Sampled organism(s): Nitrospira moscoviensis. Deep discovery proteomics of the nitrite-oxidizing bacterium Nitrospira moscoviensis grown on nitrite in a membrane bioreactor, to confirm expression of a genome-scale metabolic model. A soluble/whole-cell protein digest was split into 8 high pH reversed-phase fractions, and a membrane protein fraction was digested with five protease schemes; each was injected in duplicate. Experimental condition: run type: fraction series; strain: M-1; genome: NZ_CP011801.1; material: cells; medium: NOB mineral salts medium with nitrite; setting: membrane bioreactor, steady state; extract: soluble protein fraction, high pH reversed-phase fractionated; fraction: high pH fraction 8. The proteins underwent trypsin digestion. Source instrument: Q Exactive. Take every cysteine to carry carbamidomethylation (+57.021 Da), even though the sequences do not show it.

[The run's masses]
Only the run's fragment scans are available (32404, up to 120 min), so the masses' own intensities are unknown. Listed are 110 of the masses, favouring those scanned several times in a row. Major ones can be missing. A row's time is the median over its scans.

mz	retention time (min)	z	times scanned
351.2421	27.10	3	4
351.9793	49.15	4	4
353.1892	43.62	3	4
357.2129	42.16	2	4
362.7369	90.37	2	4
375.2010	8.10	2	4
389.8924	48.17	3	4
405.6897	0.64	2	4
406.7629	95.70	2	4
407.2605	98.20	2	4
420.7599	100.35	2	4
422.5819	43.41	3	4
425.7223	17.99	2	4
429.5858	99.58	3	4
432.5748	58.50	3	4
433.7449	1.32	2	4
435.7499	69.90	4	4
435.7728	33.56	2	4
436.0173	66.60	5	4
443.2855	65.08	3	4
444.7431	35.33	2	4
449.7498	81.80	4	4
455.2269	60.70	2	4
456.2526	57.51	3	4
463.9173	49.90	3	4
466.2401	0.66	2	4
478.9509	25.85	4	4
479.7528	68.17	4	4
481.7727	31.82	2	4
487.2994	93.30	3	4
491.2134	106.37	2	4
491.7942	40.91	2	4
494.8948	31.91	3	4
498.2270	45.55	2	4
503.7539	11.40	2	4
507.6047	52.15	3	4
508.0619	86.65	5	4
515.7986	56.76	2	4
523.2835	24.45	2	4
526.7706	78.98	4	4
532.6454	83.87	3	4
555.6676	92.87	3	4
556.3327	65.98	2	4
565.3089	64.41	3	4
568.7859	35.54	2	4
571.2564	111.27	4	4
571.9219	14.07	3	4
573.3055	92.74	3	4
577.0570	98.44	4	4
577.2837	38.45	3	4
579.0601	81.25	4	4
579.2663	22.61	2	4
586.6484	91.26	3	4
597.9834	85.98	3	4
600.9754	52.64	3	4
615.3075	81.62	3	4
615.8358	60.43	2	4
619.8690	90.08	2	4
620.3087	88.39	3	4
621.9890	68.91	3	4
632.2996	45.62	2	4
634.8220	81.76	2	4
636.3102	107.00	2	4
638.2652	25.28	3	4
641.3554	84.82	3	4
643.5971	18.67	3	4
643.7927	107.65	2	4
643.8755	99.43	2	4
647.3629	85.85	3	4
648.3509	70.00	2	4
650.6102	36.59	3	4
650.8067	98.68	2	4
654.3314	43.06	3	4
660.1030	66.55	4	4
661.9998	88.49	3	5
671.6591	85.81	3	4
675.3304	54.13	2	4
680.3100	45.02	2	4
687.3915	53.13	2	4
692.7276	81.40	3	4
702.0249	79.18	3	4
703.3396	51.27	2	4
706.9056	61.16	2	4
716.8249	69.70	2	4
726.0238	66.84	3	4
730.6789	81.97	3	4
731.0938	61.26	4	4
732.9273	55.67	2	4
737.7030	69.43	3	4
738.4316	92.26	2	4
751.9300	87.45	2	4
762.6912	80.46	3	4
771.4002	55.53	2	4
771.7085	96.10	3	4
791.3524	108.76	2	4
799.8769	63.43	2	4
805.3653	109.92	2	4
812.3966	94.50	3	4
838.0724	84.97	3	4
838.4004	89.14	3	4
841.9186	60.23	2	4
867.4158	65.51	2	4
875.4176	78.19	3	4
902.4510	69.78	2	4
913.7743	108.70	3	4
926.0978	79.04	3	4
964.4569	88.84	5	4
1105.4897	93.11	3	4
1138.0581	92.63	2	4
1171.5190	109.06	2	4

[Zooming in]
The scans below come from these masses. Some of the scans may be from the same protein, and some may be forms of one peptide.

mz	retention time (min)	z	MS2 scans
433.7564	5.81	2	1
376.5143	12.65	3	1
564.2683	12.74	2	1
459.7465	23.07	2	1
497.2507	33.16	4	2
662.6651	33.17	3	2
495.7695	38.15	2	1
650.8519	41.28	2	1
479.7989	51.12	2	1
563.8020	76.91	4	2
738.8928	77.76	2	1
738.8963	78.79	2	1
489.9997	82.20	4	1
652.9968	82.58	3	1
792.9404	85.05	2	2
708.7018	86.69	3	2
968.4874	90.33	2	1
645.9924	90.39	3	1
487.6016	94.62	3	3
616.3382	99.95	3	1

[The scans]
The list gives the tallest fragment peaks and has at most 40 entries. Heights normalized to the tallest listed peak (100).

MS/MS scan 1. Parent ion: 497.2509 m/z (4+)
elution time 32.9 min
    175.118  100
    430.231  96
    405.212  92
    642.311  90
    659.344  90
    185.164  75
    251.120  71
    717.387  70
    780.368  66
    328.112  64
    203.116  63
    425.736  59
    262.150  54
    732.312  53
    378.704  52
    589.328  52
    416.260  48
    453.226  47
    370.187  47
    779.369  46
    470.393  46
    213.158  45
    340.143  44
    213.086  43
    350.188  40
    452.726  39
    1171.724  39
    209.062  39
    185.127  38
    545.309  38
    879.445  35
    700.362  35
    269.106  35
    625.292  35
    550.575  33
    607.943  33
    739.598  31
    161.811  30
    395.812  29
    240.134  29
Shortlist:
* IAMHLANQHQTVPDGPEK (confidence 90%)
Source protein: Phosphoribosylglycinamide formyltransferase (purN, A0A0K2G999)
Annotation:
430.231 y4+
642.311 y6+ +PD
185.127 b2+ +IA
453.226 b4+ +MH
879.445 b8+
625.292 y6-NH3+

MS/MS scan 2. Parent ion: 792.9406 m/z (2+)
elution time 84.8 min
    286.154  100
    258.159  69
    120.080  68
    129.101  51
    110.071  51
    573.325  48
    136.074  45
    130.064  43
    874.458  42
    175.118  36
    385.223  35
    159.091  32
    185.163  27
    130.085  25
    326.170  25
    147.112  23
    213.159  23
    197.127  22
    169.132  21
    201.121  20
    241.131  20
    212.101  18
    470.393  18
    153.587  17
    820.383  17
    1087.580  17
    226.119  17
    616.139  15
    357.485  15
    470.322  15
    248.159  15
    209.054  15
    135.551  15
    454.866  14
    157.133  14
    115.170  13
Shortlist:
* WVVLVNPGFPVETK (confidence 99%)
Source protein: 4-diphosphocytidyl-2-C-methyl-D-erythritol kinase (ispE, A0A0K2G7X7)
Annotation:
147.112 y1+ +K
248.159 y2+ +T
573.325 y5+ +PVE
874.458 y8+ +PGF
1087.580 y10+ +VN
286.154 b2+ +WV
385.223 b3+ +V
129.101 y1-H2O+
130.085 y1-NH3+
258.159 a2+
169.132 internal PV-CO
185.163 internal VL-CO
197.127 internal PV
212.101 internal NP
213.159 internal VL
326.170 internal PVE
120.080 imm. F
159.091 imm. W

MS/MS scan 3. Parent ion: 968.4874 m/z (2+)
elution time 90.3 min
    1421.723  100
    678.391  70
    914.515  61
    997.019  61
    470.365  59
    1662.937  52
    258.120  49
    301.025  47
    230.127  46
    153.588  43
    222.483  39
Shortlist:
* AWGSLSSDFAHVGGLLYR (confidence 60%)
* something else (confidence 40%)
Source protein: Phosphoribosylglycinamide formyltransferase (purN, A0A0K2G999), if the peptide is right
Annotation:
678.391 y6+
914.515 y8+ +HV
1421.723 y13+
258.120 b2+ +AW
230.127 a2+

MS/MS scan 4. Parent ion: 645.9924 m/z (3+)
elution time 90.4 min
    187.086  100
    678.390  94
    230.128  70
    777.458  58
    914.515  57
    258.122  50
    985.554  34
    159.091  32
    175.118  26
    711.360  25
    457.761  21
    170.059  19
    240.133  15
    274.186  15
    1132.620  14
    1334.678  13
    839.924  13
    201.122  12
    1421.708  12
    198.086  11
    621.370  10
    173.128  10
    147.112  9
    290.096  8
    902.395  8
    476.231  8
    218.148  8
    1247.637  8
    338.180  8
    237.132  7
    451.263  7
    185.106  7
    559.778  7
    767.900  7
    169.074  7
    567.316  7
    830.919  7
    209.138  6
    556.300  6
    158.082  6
Shortlist:
* AWGSLSSDFAHVGGLLYR (confidence 98%)
Source protein: Phosphoribosylglycinamide formyltransferase (purN, A0A0K2G999)
Annotation:
175.118 y1+ +R
338.180 y2+ +Y
451.263 y3+ +L
621.370 y5+ +GL
678.390 y6+ +G
777.458 y7+ +V
914.515 y8+ +H
457.761 y8++
985.554 y9+ +A
1132.620 y10+ +F
1247.637 y11+ +D
1334.678 y12+ +S
1421.708 y13+ +S
711.360 y13++
767.900 y14++ +L
839.924 y16++ +GS
258.122 b2+ +AW
830.919 y16-H2O++
230.128 a2+
173.128 internal SL-CO
201.122 internal SL
209.138 internal HV-CO
237.132 internal HV
290.096 internal SSD
159.091 imm. W

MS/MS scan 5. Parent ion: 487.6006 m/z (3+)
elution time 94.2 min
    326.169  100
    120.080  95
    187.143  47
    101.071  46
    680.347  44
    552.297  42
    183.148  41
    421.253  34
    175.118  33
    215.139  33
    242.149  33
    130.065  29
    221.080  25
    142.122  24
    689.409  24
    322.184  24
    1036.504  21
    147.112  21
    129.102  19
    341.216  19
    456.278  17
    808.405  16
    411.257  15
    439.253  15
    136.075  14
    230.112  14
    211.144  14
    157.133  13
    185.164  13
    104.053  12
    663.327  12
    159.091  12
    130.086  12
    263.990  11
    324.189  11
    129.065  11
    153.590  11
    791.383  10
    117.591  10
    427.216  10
Shortlist:
* ITPLDIQQMVFR (confidence 99%)
Source protein: Putative Cell division protein DivIVA (NITMOv2_0633, A0A0K2G888)
Annotation:
175.118 y1+ +R
322.184 y2+ +F
421.253 y3+ +V
552.297 y4+ +M
680.347 y5+ +Q
808.405 y6+ +Q
1036.504 y8+ +DI
215.139 b2+ +IT
663.327 y5-NH3+
791.383 y6-NH3+
187.143 a2+
183.148 internal PL-CO
211.144 internal PL
242.149 internal IQ
326.169 internal PLD
427.216 internal TPLD
439.253 internal PLDI
101.071 imm. Q
104.053 imm. M
120.080 imm. F

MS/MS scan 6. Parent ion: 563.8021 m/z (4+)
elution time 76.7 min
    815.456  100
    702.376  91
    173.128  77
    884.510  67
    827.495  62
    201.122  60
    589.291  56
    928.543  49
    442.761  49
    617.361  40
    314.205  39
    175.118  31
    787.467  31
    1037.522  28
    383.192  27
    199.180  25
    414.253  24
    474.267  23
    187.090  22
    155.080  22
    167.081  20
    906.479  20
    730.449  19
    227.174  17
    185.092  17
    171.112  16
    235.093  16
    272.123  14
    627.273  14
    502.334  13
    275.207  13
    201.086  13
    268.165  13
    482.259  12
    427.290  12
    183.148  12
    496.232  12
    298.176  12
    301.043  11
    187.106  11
Shortlist:
* MMNIHPSLLPSFPGLDVQKK (confidence 90%)
Source protein: Phosphoribosylglycinamide formyltransferase (purN, A0A0K2G999)
Annotation:
275.207 y2+ +KK
502.334 y4+ +VQ
617.361 y5+ +D
730.449 y6+ +L
787.467 y7+ +G
884.510 y8+ +P
442.761 y8++
627.273 b5+
1037.522 b9+
235.093 a2+
268.165 internal PGL
298.176 internal PSL
314.205 internal SLL
383.192 internal PGLD
482.259 internal PGLDV
496.232 internal MNIH

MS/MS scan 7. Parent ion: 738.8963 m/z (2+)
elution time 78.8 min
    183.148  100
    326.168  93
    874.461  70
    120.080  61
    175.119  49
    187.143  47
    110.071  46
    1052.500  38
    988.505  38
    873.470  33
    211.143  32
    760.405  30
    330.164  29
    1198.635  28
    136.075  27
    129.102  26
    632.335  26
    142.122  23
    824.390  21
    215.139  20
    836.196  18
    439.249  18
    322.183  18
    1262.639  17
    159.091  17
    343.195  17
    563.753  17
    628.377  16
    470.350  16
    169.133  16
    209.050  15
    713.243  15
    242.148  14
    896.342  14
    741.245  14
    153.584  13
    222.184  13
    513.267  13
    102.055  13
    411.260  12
Against scan 5, the neutral mass is about 16.00 Da heavier. Recurring here: that scan's b2+, y1+ and y2+. Moved by the same mass: scan 5's y6+ to 824.390, y8+ to 1052.500.
Shortlist:
* ITPLDIQQM[Oxidation]VFR (confidence 90%)
Source protein: Putative Cell division protein DivIVA (NITMOv2_0633, A0A0K2G888)
Annotation:
175.119 y1+ +R
322.183 y2+ +F
824.390 y6+
1052.500 y8+ +DI
1262.639 y10+ +PL
215.139 b2+ +IT
760.405 y6-CH4SO+
988.505 y8-CH4SO+
1198.635 y10-CH4SO+
187.143 a2+
326.168 internal PLD
439.249 internal PLDI
120.080 imm. F

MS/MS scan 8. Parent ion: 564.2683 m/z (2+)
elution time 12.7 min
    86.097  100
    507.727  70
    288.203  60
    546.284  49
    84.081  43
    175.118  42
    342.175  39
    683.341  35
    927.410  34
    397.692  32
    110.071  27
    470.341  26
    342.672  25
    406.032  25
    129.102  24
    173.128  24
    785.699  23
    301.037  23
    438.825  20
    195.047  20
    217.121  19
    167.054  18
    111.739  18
Shortlist:
* LSDEHEEIR (confidence 99%)
Source protein: 4-diphosphocytidyl-2-C-methyl-D-erythritol kinase (ispE, A0A0K2G7X7)
Annotation:
175.118 y1+ +R
288.203 y2+ +I
546.284 y4+ +EE
683.341 y5+ +H
342.175 y5++
927.410 y7+ +DE
507.727 y8++ +S
397.692 y6-H2O++
173.128 a2+
86.097 imm. L/I
110.071 imm. H

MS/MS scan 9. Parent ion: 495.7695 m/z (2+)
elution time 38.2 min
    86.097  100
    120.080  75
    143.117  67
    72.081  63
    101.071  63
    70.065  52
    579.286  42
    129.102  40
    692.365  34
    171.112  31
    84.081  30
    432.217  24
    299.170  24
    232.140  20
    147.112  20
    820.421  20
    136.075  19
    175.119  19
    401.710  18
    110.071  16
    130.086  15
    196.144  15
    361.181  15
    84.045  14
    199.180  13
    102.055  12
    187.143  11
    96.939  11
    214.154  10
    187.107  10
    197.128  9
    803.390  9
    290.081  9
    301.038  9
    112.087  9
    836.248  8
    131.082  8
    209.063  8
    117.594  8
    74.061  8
Shortlist:
* AVQLFAEGR (confidence 99%)
Source protein: Phosphoribosylglycinamide formyltransferase (purN, A0A0K2G999)
Annotation:
175.119 y1+ +R
232.140 y2+ +G
361.181 y3+ +E
432.217 y4+ +A
579.286 y5+ +F
692.365 y6+ +L
820.421 y7+ +Q
171.112 b2+ +AV
299.170 b3+ +Q
401.710 y7-H2O++
143.117 a2+
72.081 imm. V
84.045 imm. E-H2O
86.097 imm. L/I
101.071 imm. Q
102.055 imm. E
112.087 imm. R-NH3
120.080 imm. F

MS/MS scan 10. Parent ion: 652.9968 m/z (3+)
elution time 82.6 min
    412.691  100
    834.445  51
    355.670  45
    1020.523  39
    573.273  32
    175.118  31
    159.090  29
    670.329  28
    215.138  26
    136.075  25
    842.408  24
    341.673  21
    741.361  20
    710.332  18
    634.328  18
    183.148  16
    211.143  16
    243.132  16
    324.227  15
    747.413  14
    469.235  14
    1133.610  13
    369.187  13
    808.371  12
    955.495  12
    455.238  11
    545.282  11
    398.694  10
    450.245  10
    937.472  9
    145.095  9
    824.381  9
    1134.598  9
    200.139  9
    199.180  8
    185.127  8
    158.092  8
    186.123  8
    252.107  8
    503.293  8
Shortlist:
* RPDGFHNLWSLMQTVR (confidence 99%)
Source protein: 4-diphosphocytidyl-2-C-methyl-D-erythritol kinase (ispE, A0A0K2G7X7)
Annotation:
175.118 y1+ +R
503.293 y4+ +QTV
634.328 y5+ +M
747.413 y6+ +L
834.445 y7+ +S
1020.523 y8+ +W
1133.610 y9+ +L
369.187 b3+ +RPD
573.273 b5+ +GF
710.332 b6+ +H
355.670 b6++
824.381 b7+ +N
412.691 b7++
937.472 b8+ +L
469.235 b8++
842.408 b14++
158.092 y1-NH3+
545.282 a5+
252.107 internal HN
159.090 imm. W
Apparently also in the isolation window: LEWQHNIQVGKPLLLTAGYQFR/4 at m/z 653.61, with b2+ 243.132, y3+ 450.245, y5+ 670.329, y6+ 741.361, b6+ 808.371, y8+ 955.495

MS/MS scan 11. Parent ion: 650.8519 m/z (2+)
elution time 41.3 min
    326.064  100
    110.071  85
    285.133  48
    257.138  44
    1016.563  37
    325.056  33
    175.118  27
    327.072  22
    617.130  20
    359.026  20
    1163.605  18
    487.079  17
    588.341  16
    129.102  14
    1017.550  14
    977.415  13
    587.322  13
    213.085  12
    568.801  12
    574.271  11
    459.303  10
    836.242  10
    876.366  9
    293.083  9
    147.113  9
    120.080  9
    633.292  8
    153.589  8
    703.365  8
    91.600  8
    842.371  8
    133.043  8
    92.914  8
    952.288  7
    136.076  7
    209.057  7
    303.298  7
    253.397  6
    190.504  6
Shortlist:
* HFSLIDEVGKR (confidence 99%)
Source protein: Phosphoribosylglycinamide formyltransferase (purN, A0A0K2G999)
Annotation:
175.118 y1+ +R
459.303 y4+ +VGK
588.341 y5+ +E
703.365 y6+ +D
1016.563 y9+ +SLI
285.133 b2+ +HF
257.138 a2+
110.071 imm. H
120.080 imm. F

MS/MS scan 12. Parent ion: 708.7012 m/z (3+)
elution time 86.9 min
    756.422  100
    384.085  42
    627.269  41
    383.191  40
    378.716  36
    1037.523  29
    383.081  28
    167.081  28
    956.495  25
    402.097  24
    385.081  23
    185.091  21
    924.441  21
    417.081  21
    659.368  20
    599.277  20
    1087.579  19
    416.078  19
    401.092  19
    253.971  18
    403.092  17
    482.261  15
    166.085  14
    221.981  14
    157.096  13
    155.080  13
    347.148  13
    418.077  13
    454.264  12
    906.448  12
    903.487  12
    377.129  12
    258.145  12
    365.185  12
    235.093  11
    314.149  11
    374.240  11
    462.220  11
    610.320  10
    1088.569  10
Compared with scan 6, this peptide measures about 128.10 Da lighter. The peaks in common include that scan's b5+ and b9+. Moved by the same mass, divided by the ion's charge: scan 6's y4+ to 374.240 (y3+ here), y7+ to 659.368 (y6+ here), y8+ to 756.422 (y7+ here), y8++ to 378.716 (y7++ here).
Shortlist:
* MMNIHPSLLPSFPGLDVQK (confidence 90%)
Source protein: Phosphoribosylglycinamide formyltransferase (purN, A0A0K2G999)
Annotation:
374.240 y3+ +VQK
659.368 y6+ +GLD
756.422 y7+ +P
378.716 y7++
903.487 y8+ +F
1087.579 y10+ +PS
377.129 b3+ +MMN
627.269 b5+ +IH
924.441 b8+ +PSL
1037.523 b9+ +L
258.145 y2-NH3+
235.093 a2+
599.277 a5+
383.191 internal PGLD
482.261 internal PGLDV
610.320 internal PGLDVQ

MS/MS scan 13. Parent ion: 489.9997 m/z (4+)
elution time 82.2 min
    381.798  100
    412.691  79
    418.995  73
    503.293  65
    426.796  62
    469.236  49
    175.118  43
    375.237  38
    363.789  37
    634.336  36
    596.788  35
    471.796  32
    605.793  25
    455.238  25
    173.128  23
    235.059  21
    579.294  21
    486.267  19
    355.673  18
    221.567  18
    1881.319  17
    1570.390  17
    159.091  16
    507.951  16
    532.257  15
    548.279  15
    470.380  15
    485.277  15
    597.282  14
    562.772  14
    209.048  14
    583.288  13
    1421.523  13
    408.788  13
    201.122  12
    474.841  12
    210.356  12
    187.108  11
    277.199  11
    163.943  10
The same neutral mass as scan 10, in a different charge state and at about the same time. Recurring here: scan 10's b6++, b7++, b8++, y1+, y4+ and y5+.
Shortlist:
* RPDGFHNLWSLMQTVR (confidence 99%)
Source protein: 4-diphosphocytidyl-2-C-methyl-D-erythritol kinase (ispE, A0A0K2G7X7)
Annotation:
175.118 y1+ +R
375.237 y3+ +TV
503.293 y4+ +Q
634.336 y5+ +M
355.673 b6++
412.691 b7++ +N
469.236 b8++ +L
605.793 b10++ +WS
485.277 y4-H2O+
486.267 y4-NH3+
596.788 b10-H2O++
597.282 b10-NH3++
173.128 internal SL-CO
201.122 internal SL
159.091 imm. W

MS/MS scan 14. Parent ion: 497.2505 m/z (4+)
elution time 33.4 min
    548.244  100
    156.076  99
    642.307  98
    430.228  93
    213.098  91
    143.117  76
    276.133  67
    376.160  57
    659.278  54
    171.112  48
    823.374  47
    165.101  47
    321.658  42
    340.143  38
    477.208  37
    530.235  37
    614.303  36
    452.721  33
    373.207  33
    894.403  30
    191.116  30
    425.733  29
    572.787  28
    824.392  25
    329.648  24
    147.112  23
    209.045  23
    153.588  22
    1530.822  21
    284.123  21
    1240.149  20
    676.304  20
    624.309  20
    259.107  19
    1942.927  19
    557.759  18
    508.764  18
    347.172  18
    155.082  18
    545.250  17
Shortlist:
* IAMHLANQHQTVPDGPEK (confidence 90%)
Source protein: Phosphoribosylglycinamide formyltransferase (purN, A0A0K2G999)
Annotation:
147.112 y1+ +K
373.207 y3+ +PE
430.228 y4+ +G
545.250 y5+ +D
642.307 y6+ +P
321.658 y6++
572.787 b10++
614.303 b11-H2O++
284.123 internal GPE
340.143 internal AMH

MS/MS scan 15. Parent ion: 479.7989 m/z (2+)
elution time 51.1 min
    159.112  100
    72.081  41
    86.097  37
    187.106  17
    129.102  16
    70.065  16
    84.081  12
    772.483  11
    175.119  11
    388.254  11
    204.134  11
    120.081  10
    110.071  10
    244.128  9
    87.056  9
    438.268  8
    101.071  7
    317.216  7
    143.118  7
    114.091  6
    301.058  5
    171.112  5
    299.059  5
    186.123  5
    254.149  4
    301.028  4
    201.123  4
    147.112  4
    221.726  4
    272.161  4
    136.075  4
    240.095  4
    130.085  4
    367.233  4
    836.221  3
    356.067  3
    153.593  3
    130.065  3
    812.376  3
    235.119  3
Shortlist:
* SVGLTIALGK (confidence 99%)
Source protein: 4-diphosphocytidyl-2-C-methyl-D-erythritol kinase (ispE, A0A0K2G7X7)
Annotation:
147.112 y1+ +K
204.134 y2+ +G
317.216 y3+ +L
388.254 y4+ +A
772.483 y8+
187.106 b2+ +SV
244.128 b3+ +G
129.102 y1-H2O+
130.085 y1-NH3+
186.123 y2-H2O+
159.112 a2+
143.118 internal GL-CO
171.112 internal GL
254.149 internal GLT-H2O
272.161 internal GLT
72.081 imm. V
84.081 imm. K-NH3
86.097 imm. L/I

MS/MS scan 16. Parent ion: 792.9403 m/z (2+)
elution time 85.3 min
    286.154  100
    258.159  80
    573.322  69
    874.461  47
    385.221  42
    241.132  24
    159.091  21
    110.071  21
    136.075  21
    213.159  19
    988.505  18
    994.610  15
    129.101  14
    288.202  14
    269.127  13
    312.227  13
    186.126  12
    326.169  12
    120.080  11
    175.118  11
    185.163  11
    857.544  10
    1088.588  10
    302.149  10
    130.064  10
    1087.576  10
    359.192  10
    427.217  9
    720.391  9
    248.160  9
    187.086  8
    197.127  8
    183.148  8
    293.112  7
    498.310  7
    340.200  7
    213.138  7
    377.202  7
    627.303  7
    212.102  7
The same precursor as scan 2 and at about the same time. Recurring here: that scan's b2+, b3+, y2+, y5+, y8+ and y10+.
Shortlist:
* WVVLVNPGFPVETK (confidence 99%)
Source protein: 4-diphosphocytidyl-2-C-methyl-D-erythritol kinase (ispE, A0A0K2G7X7)
Annotation:
248.160 y2+ +TK
377.202 y3+ +E
573.322 y5+ +PV
720.391 y6+ +F
874.461 y8+ +PG
988.505 y9+ +N
1087.576 y10+ +V
286.154 b2+ +WV
385.221 b3+ +V
498.310 b4+ +L
129.101 y1-H2O+
359.192 y3-H2O+
258.159 a2+
185.163 internal VL-CO
197.127 internal PV
212.102 internal NP
213.159 internal VL
302.149 internal PGF
312.227 internal VVL
326.169 internal PVE
427.217 internal PVET
120.080 imm. F
159.091 imm. W
1088.588 y10+ 13C

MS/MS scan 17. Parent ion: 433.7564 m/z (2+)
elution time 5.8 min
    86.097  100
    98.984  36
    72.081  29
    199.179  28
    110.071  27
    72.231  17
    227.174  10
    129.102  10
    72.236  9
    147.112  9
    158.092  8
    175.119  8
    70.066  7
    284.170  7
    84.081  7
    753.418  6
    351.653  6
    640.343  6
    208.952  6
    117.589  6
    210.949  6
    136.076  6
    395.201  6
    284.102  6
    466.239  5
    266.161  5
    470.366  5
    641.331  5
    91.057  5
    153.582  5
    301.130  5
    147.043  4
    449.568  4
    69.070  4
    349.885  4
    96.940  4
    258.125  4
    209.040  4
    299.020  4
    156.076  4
Shortlist:
* ILVQEHK (confidence 90%)
Source protein: Phosphoribosylglycinamide formyltransferase (purN, A0A0K2G999)
Annotation:
147.112 y1+ +K
284.170 y2+ +H
640.343 y5+ +VQE
753.418 y6+ +L
227.174 b2+ +IL
129.102 y1-H2O+
266.161 y2-H2O+
395.201 y3-H2O+
199.179 a2+
72.081 imm. V
84.081 imm. K-NH3
86.097 imm. L/I
110.071 imm. H

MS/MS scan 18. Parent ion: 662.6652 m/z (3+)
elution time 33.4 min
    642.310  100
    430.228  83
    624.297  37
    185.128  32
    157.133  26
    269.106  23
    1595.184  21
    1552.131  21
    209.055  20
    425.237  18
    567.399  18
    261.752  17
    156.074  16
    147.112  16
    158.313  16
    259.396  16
Same neutral mass as scan 1, at another charge and at about the same time. The peaks in common include scan 1's b2+, y4+ and y6+.
Shortlist:
* IAMHLANQHQTVPDGPEK (confidence 60%)
* something else (confidence 40%)
Source protein: Phosphoribosylglycinamide formyltransferase (purN, A0A0K2G999), if the peptide is right
Annotation:
147.112 y1+ +K
430.228 y4+ +GPE
642.310 y6+ +PD
185.128 b2+ +IA
624.297 y6-H2O+
157.133 a2+
269.106 internal MH

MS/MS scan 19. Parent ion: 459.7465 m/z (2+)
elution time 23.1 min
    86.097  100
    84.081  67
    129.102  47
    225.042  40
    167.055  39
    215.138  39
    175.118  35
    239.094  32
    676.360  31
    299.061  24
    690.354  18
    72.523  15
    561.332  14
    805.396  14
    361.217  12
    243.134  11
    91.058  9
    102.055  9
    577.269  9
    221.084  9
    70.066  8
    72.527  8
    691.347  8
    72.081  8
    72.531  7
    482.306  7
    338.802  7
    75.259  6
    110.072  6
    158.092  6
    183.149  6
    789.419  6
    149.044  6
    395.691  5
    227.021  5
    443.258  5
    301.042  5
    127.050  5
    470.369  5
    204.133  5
Shortlist:
* LEDTVSVR (confidence 99%)
Source protein: 4-diphosphocytidyl-2-C-methyl-D-erythritol kinase (ispE, A0A0K2G7X7)
Annotation:
175.118 y1+ +R
361.217 y3+ +SV
561.332 y5+ +TV
676.360 y6+ +D
805.396 y7+ +E
243.134 b2+ +LE
158.092 y1-NH3+
443.258 y4-NH3+
215.138 a2+
72.081 imm. V
86.097 imm. L/I
102.055 imm. E

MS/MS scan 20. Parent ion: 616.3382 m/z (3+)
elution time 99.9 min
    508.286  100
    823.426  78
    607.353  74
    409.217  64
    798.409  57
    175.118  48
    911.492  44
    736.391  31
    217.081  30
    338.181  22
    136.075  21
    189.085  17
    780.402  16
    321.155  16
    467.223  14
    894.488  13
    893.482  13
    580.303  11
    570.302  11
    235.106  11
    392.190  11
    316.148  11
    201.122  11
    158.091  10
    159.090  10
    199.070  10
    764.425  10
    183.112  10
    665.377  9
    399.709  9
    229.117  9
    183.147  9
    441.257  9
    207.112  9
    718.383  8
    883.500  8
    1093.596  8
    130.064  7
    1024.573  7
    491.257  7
Shortlist:
* FALHTLDLLSEVVAYR (confidence 99%)
Source protein: Phosphoribosylglycinamide formyltransferase (purN, A0A0K2G999)
Annotation:
175.118 y1+ +R
338.181 y2+ +Y
409.217 y3+ +A
508.286 y4+ +V
607.353 y5+ +V
736.391 y6+ +E
823.426 y7+ +S
570.302 b5+
798.409 b7+ +LD
399.709 b7++
911.492 b8+ +L
1024.573 b9+ +L
158.091 y1-NH3+
321.155 y2-NH3+
392.190 y3-NH3+
491.257 y4-NH3+
718.383 y6-H2O+
665.377 b6-H2O+
780.402 b7-H2O+
893.482 b8-H2O+
1093.596 b10-H2O+
883.500 a8+
183.112 internal LS-H2O
189.085 internal SE-CO
199.070 internal SE-H2O
201.122 internal LS
207.112 internal AY-CO
217.081 internal SE
229.117 internal LD
235.106 internal AY
316.148 internal SEV
467.223 internal HTLD
136.075 imm. Y
894.488 b8-H2O+ 13C

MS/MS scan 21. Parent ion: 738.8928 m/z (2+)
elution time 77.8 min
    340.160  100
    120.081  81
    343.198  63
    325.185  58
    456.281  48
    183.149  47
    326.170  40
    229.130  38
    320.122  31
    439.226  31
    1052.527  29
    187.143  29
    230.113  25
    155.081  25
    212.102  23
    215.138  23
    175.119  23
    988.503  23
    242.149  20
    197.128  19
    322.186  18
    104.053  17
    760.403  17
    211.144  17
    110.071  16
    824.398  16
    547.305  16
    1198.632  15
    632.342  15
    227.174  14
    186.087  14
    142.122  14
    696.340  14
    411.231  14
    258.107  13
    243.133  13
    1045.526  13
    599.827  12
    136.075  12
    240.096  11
Same precursor as scan 7. The peaks in common include that scan's b2+, y1+, y2+ and y6+.
Shortlist:
* ITPLDIQQM[Oxidation]VFR (confidence 99%)
Source protein: Putative Cell division protein DivIVA (NITMOv2_0633, A0A0K2G888)
Annotation:
175.119 y1+ +R
322.186 y2+ +F
696.340 y5+ +QM[Oxidation]V
824.398 y6+ +Q
1052.527 y8+ +DI
215.138 b2+ +IT
760.403 y6-CH4SO+
197.128 b2-H2O+
187.143 a2+
326.170 internal PLD
104.053 imm. M
120.081 imm. F

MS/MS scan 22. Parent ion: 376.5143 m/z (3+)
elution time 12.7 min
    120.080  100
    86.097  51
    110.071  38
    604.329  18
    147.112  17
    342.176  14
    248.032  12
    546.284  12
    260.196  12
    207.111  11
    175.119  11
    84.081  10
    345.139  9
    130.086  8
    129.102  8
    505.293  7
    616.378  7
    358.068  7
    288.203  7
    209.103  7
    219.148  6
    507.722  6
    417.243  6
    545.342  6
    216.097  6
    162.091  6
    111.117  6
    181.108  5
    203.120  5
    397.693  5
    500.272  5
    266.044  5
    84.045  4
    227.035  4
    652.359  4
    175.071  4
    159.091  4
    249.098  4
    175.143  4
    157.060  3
The same neutral mass as scan 8, at another charge and at about the same time. The peaks in common include scan 8's y1+, y2+, y4+, y5++ and y8++.
Shortlist:
* LSDEHEEIR (confidence 99%)
Source protein: 4-diphosphocytidyl-2-C-methyl-D-erythritol kinase (ispE, A0A0K2G7X7)
Annotation:
175.119 y1+ +R
288.203 y2+ +I
417.243 y3+ +E
546.284 y4+ +E
342.176 y5++ +H
507.722 y8++ +SDE
397.693 y6-H2O++
84.045 imm. E-H2O
86.097 imm. L/I
110.071 imm. H

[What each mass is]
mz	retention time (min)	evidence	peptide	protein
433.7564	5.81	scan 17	ILVQEHK	purN
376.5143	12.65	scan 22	LSDEHEEIR	ispE
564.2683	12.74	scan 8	LSDEHEEIR	ispE
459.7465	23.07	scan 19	LEDTVSVR	ispE
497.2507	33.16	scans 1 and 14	IAMHLANQHQTVPDGPEK	purN
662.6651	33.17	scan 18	IAMHLANQHQTVPDGPEK (uncertain)	purN, if the peptide is right
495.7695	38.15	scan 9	AVQLFAEGR	purN
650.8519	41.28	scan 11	HFSLIDEVGKR	purN
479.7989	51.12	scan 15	SVGLTIALGK	ispE
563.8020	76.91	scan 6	MMNIHPSLLPSFPGLDVQKK	purN
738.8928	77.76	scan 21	ITPLDIQQM[Oxidation]VFR	Putative Cell division protein DivIVA (A0A0K2G888)
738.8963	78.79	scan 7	ITPLDIQQM[Oxidation]VFR	Putative Cell division protein DivIVA (A0A0K2G888)
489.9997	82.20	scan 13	RPDGFHNLWSLMQTVR	ispE
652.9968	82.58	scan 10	RPDGFHNLWSLMQTVR	ispE
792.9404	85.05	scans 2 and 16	WVVLVNPGFPVETK	ispE
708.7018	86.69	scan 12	MMNIHPSLLPSFPGLDVQK	purN
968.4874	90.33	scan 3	AWGSLSSDFAHVGGLLYR (uncertain)	purN, if the peptide is right
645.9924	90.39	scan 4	AWGSLSSDFAHVGGLLYR	purN
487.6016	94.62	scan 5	ITPLDIQQMVFR	Putative Cell division protein DivIVA (A0A0K2G888)
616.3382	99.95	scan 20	FALHTLDLLSEVVAYR	purN

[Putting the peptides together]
- Scans 1, 4, 6, 9, 11, 12, 14, 17 and 20: 8 peptides of Phosphoribosylglycinamide formyltransferase (purN, A0A0K2G999). These scans cover residues 116-135, 181-187, 192-200, 246-274, 357-374 and 400-415 of its 459 residues. Scans 3 and 18 may belong here too.
- Scans 2, 8, 10, 13, 15, 16, 19 and 22: 5 peptides of 4-diphosphocytidyl-2-C-methyl-D-erythritol kinase (ispE, A0A0K2G7X7). These scans cover residues 29-61, 91-100 and 174-187 of its 303 residues.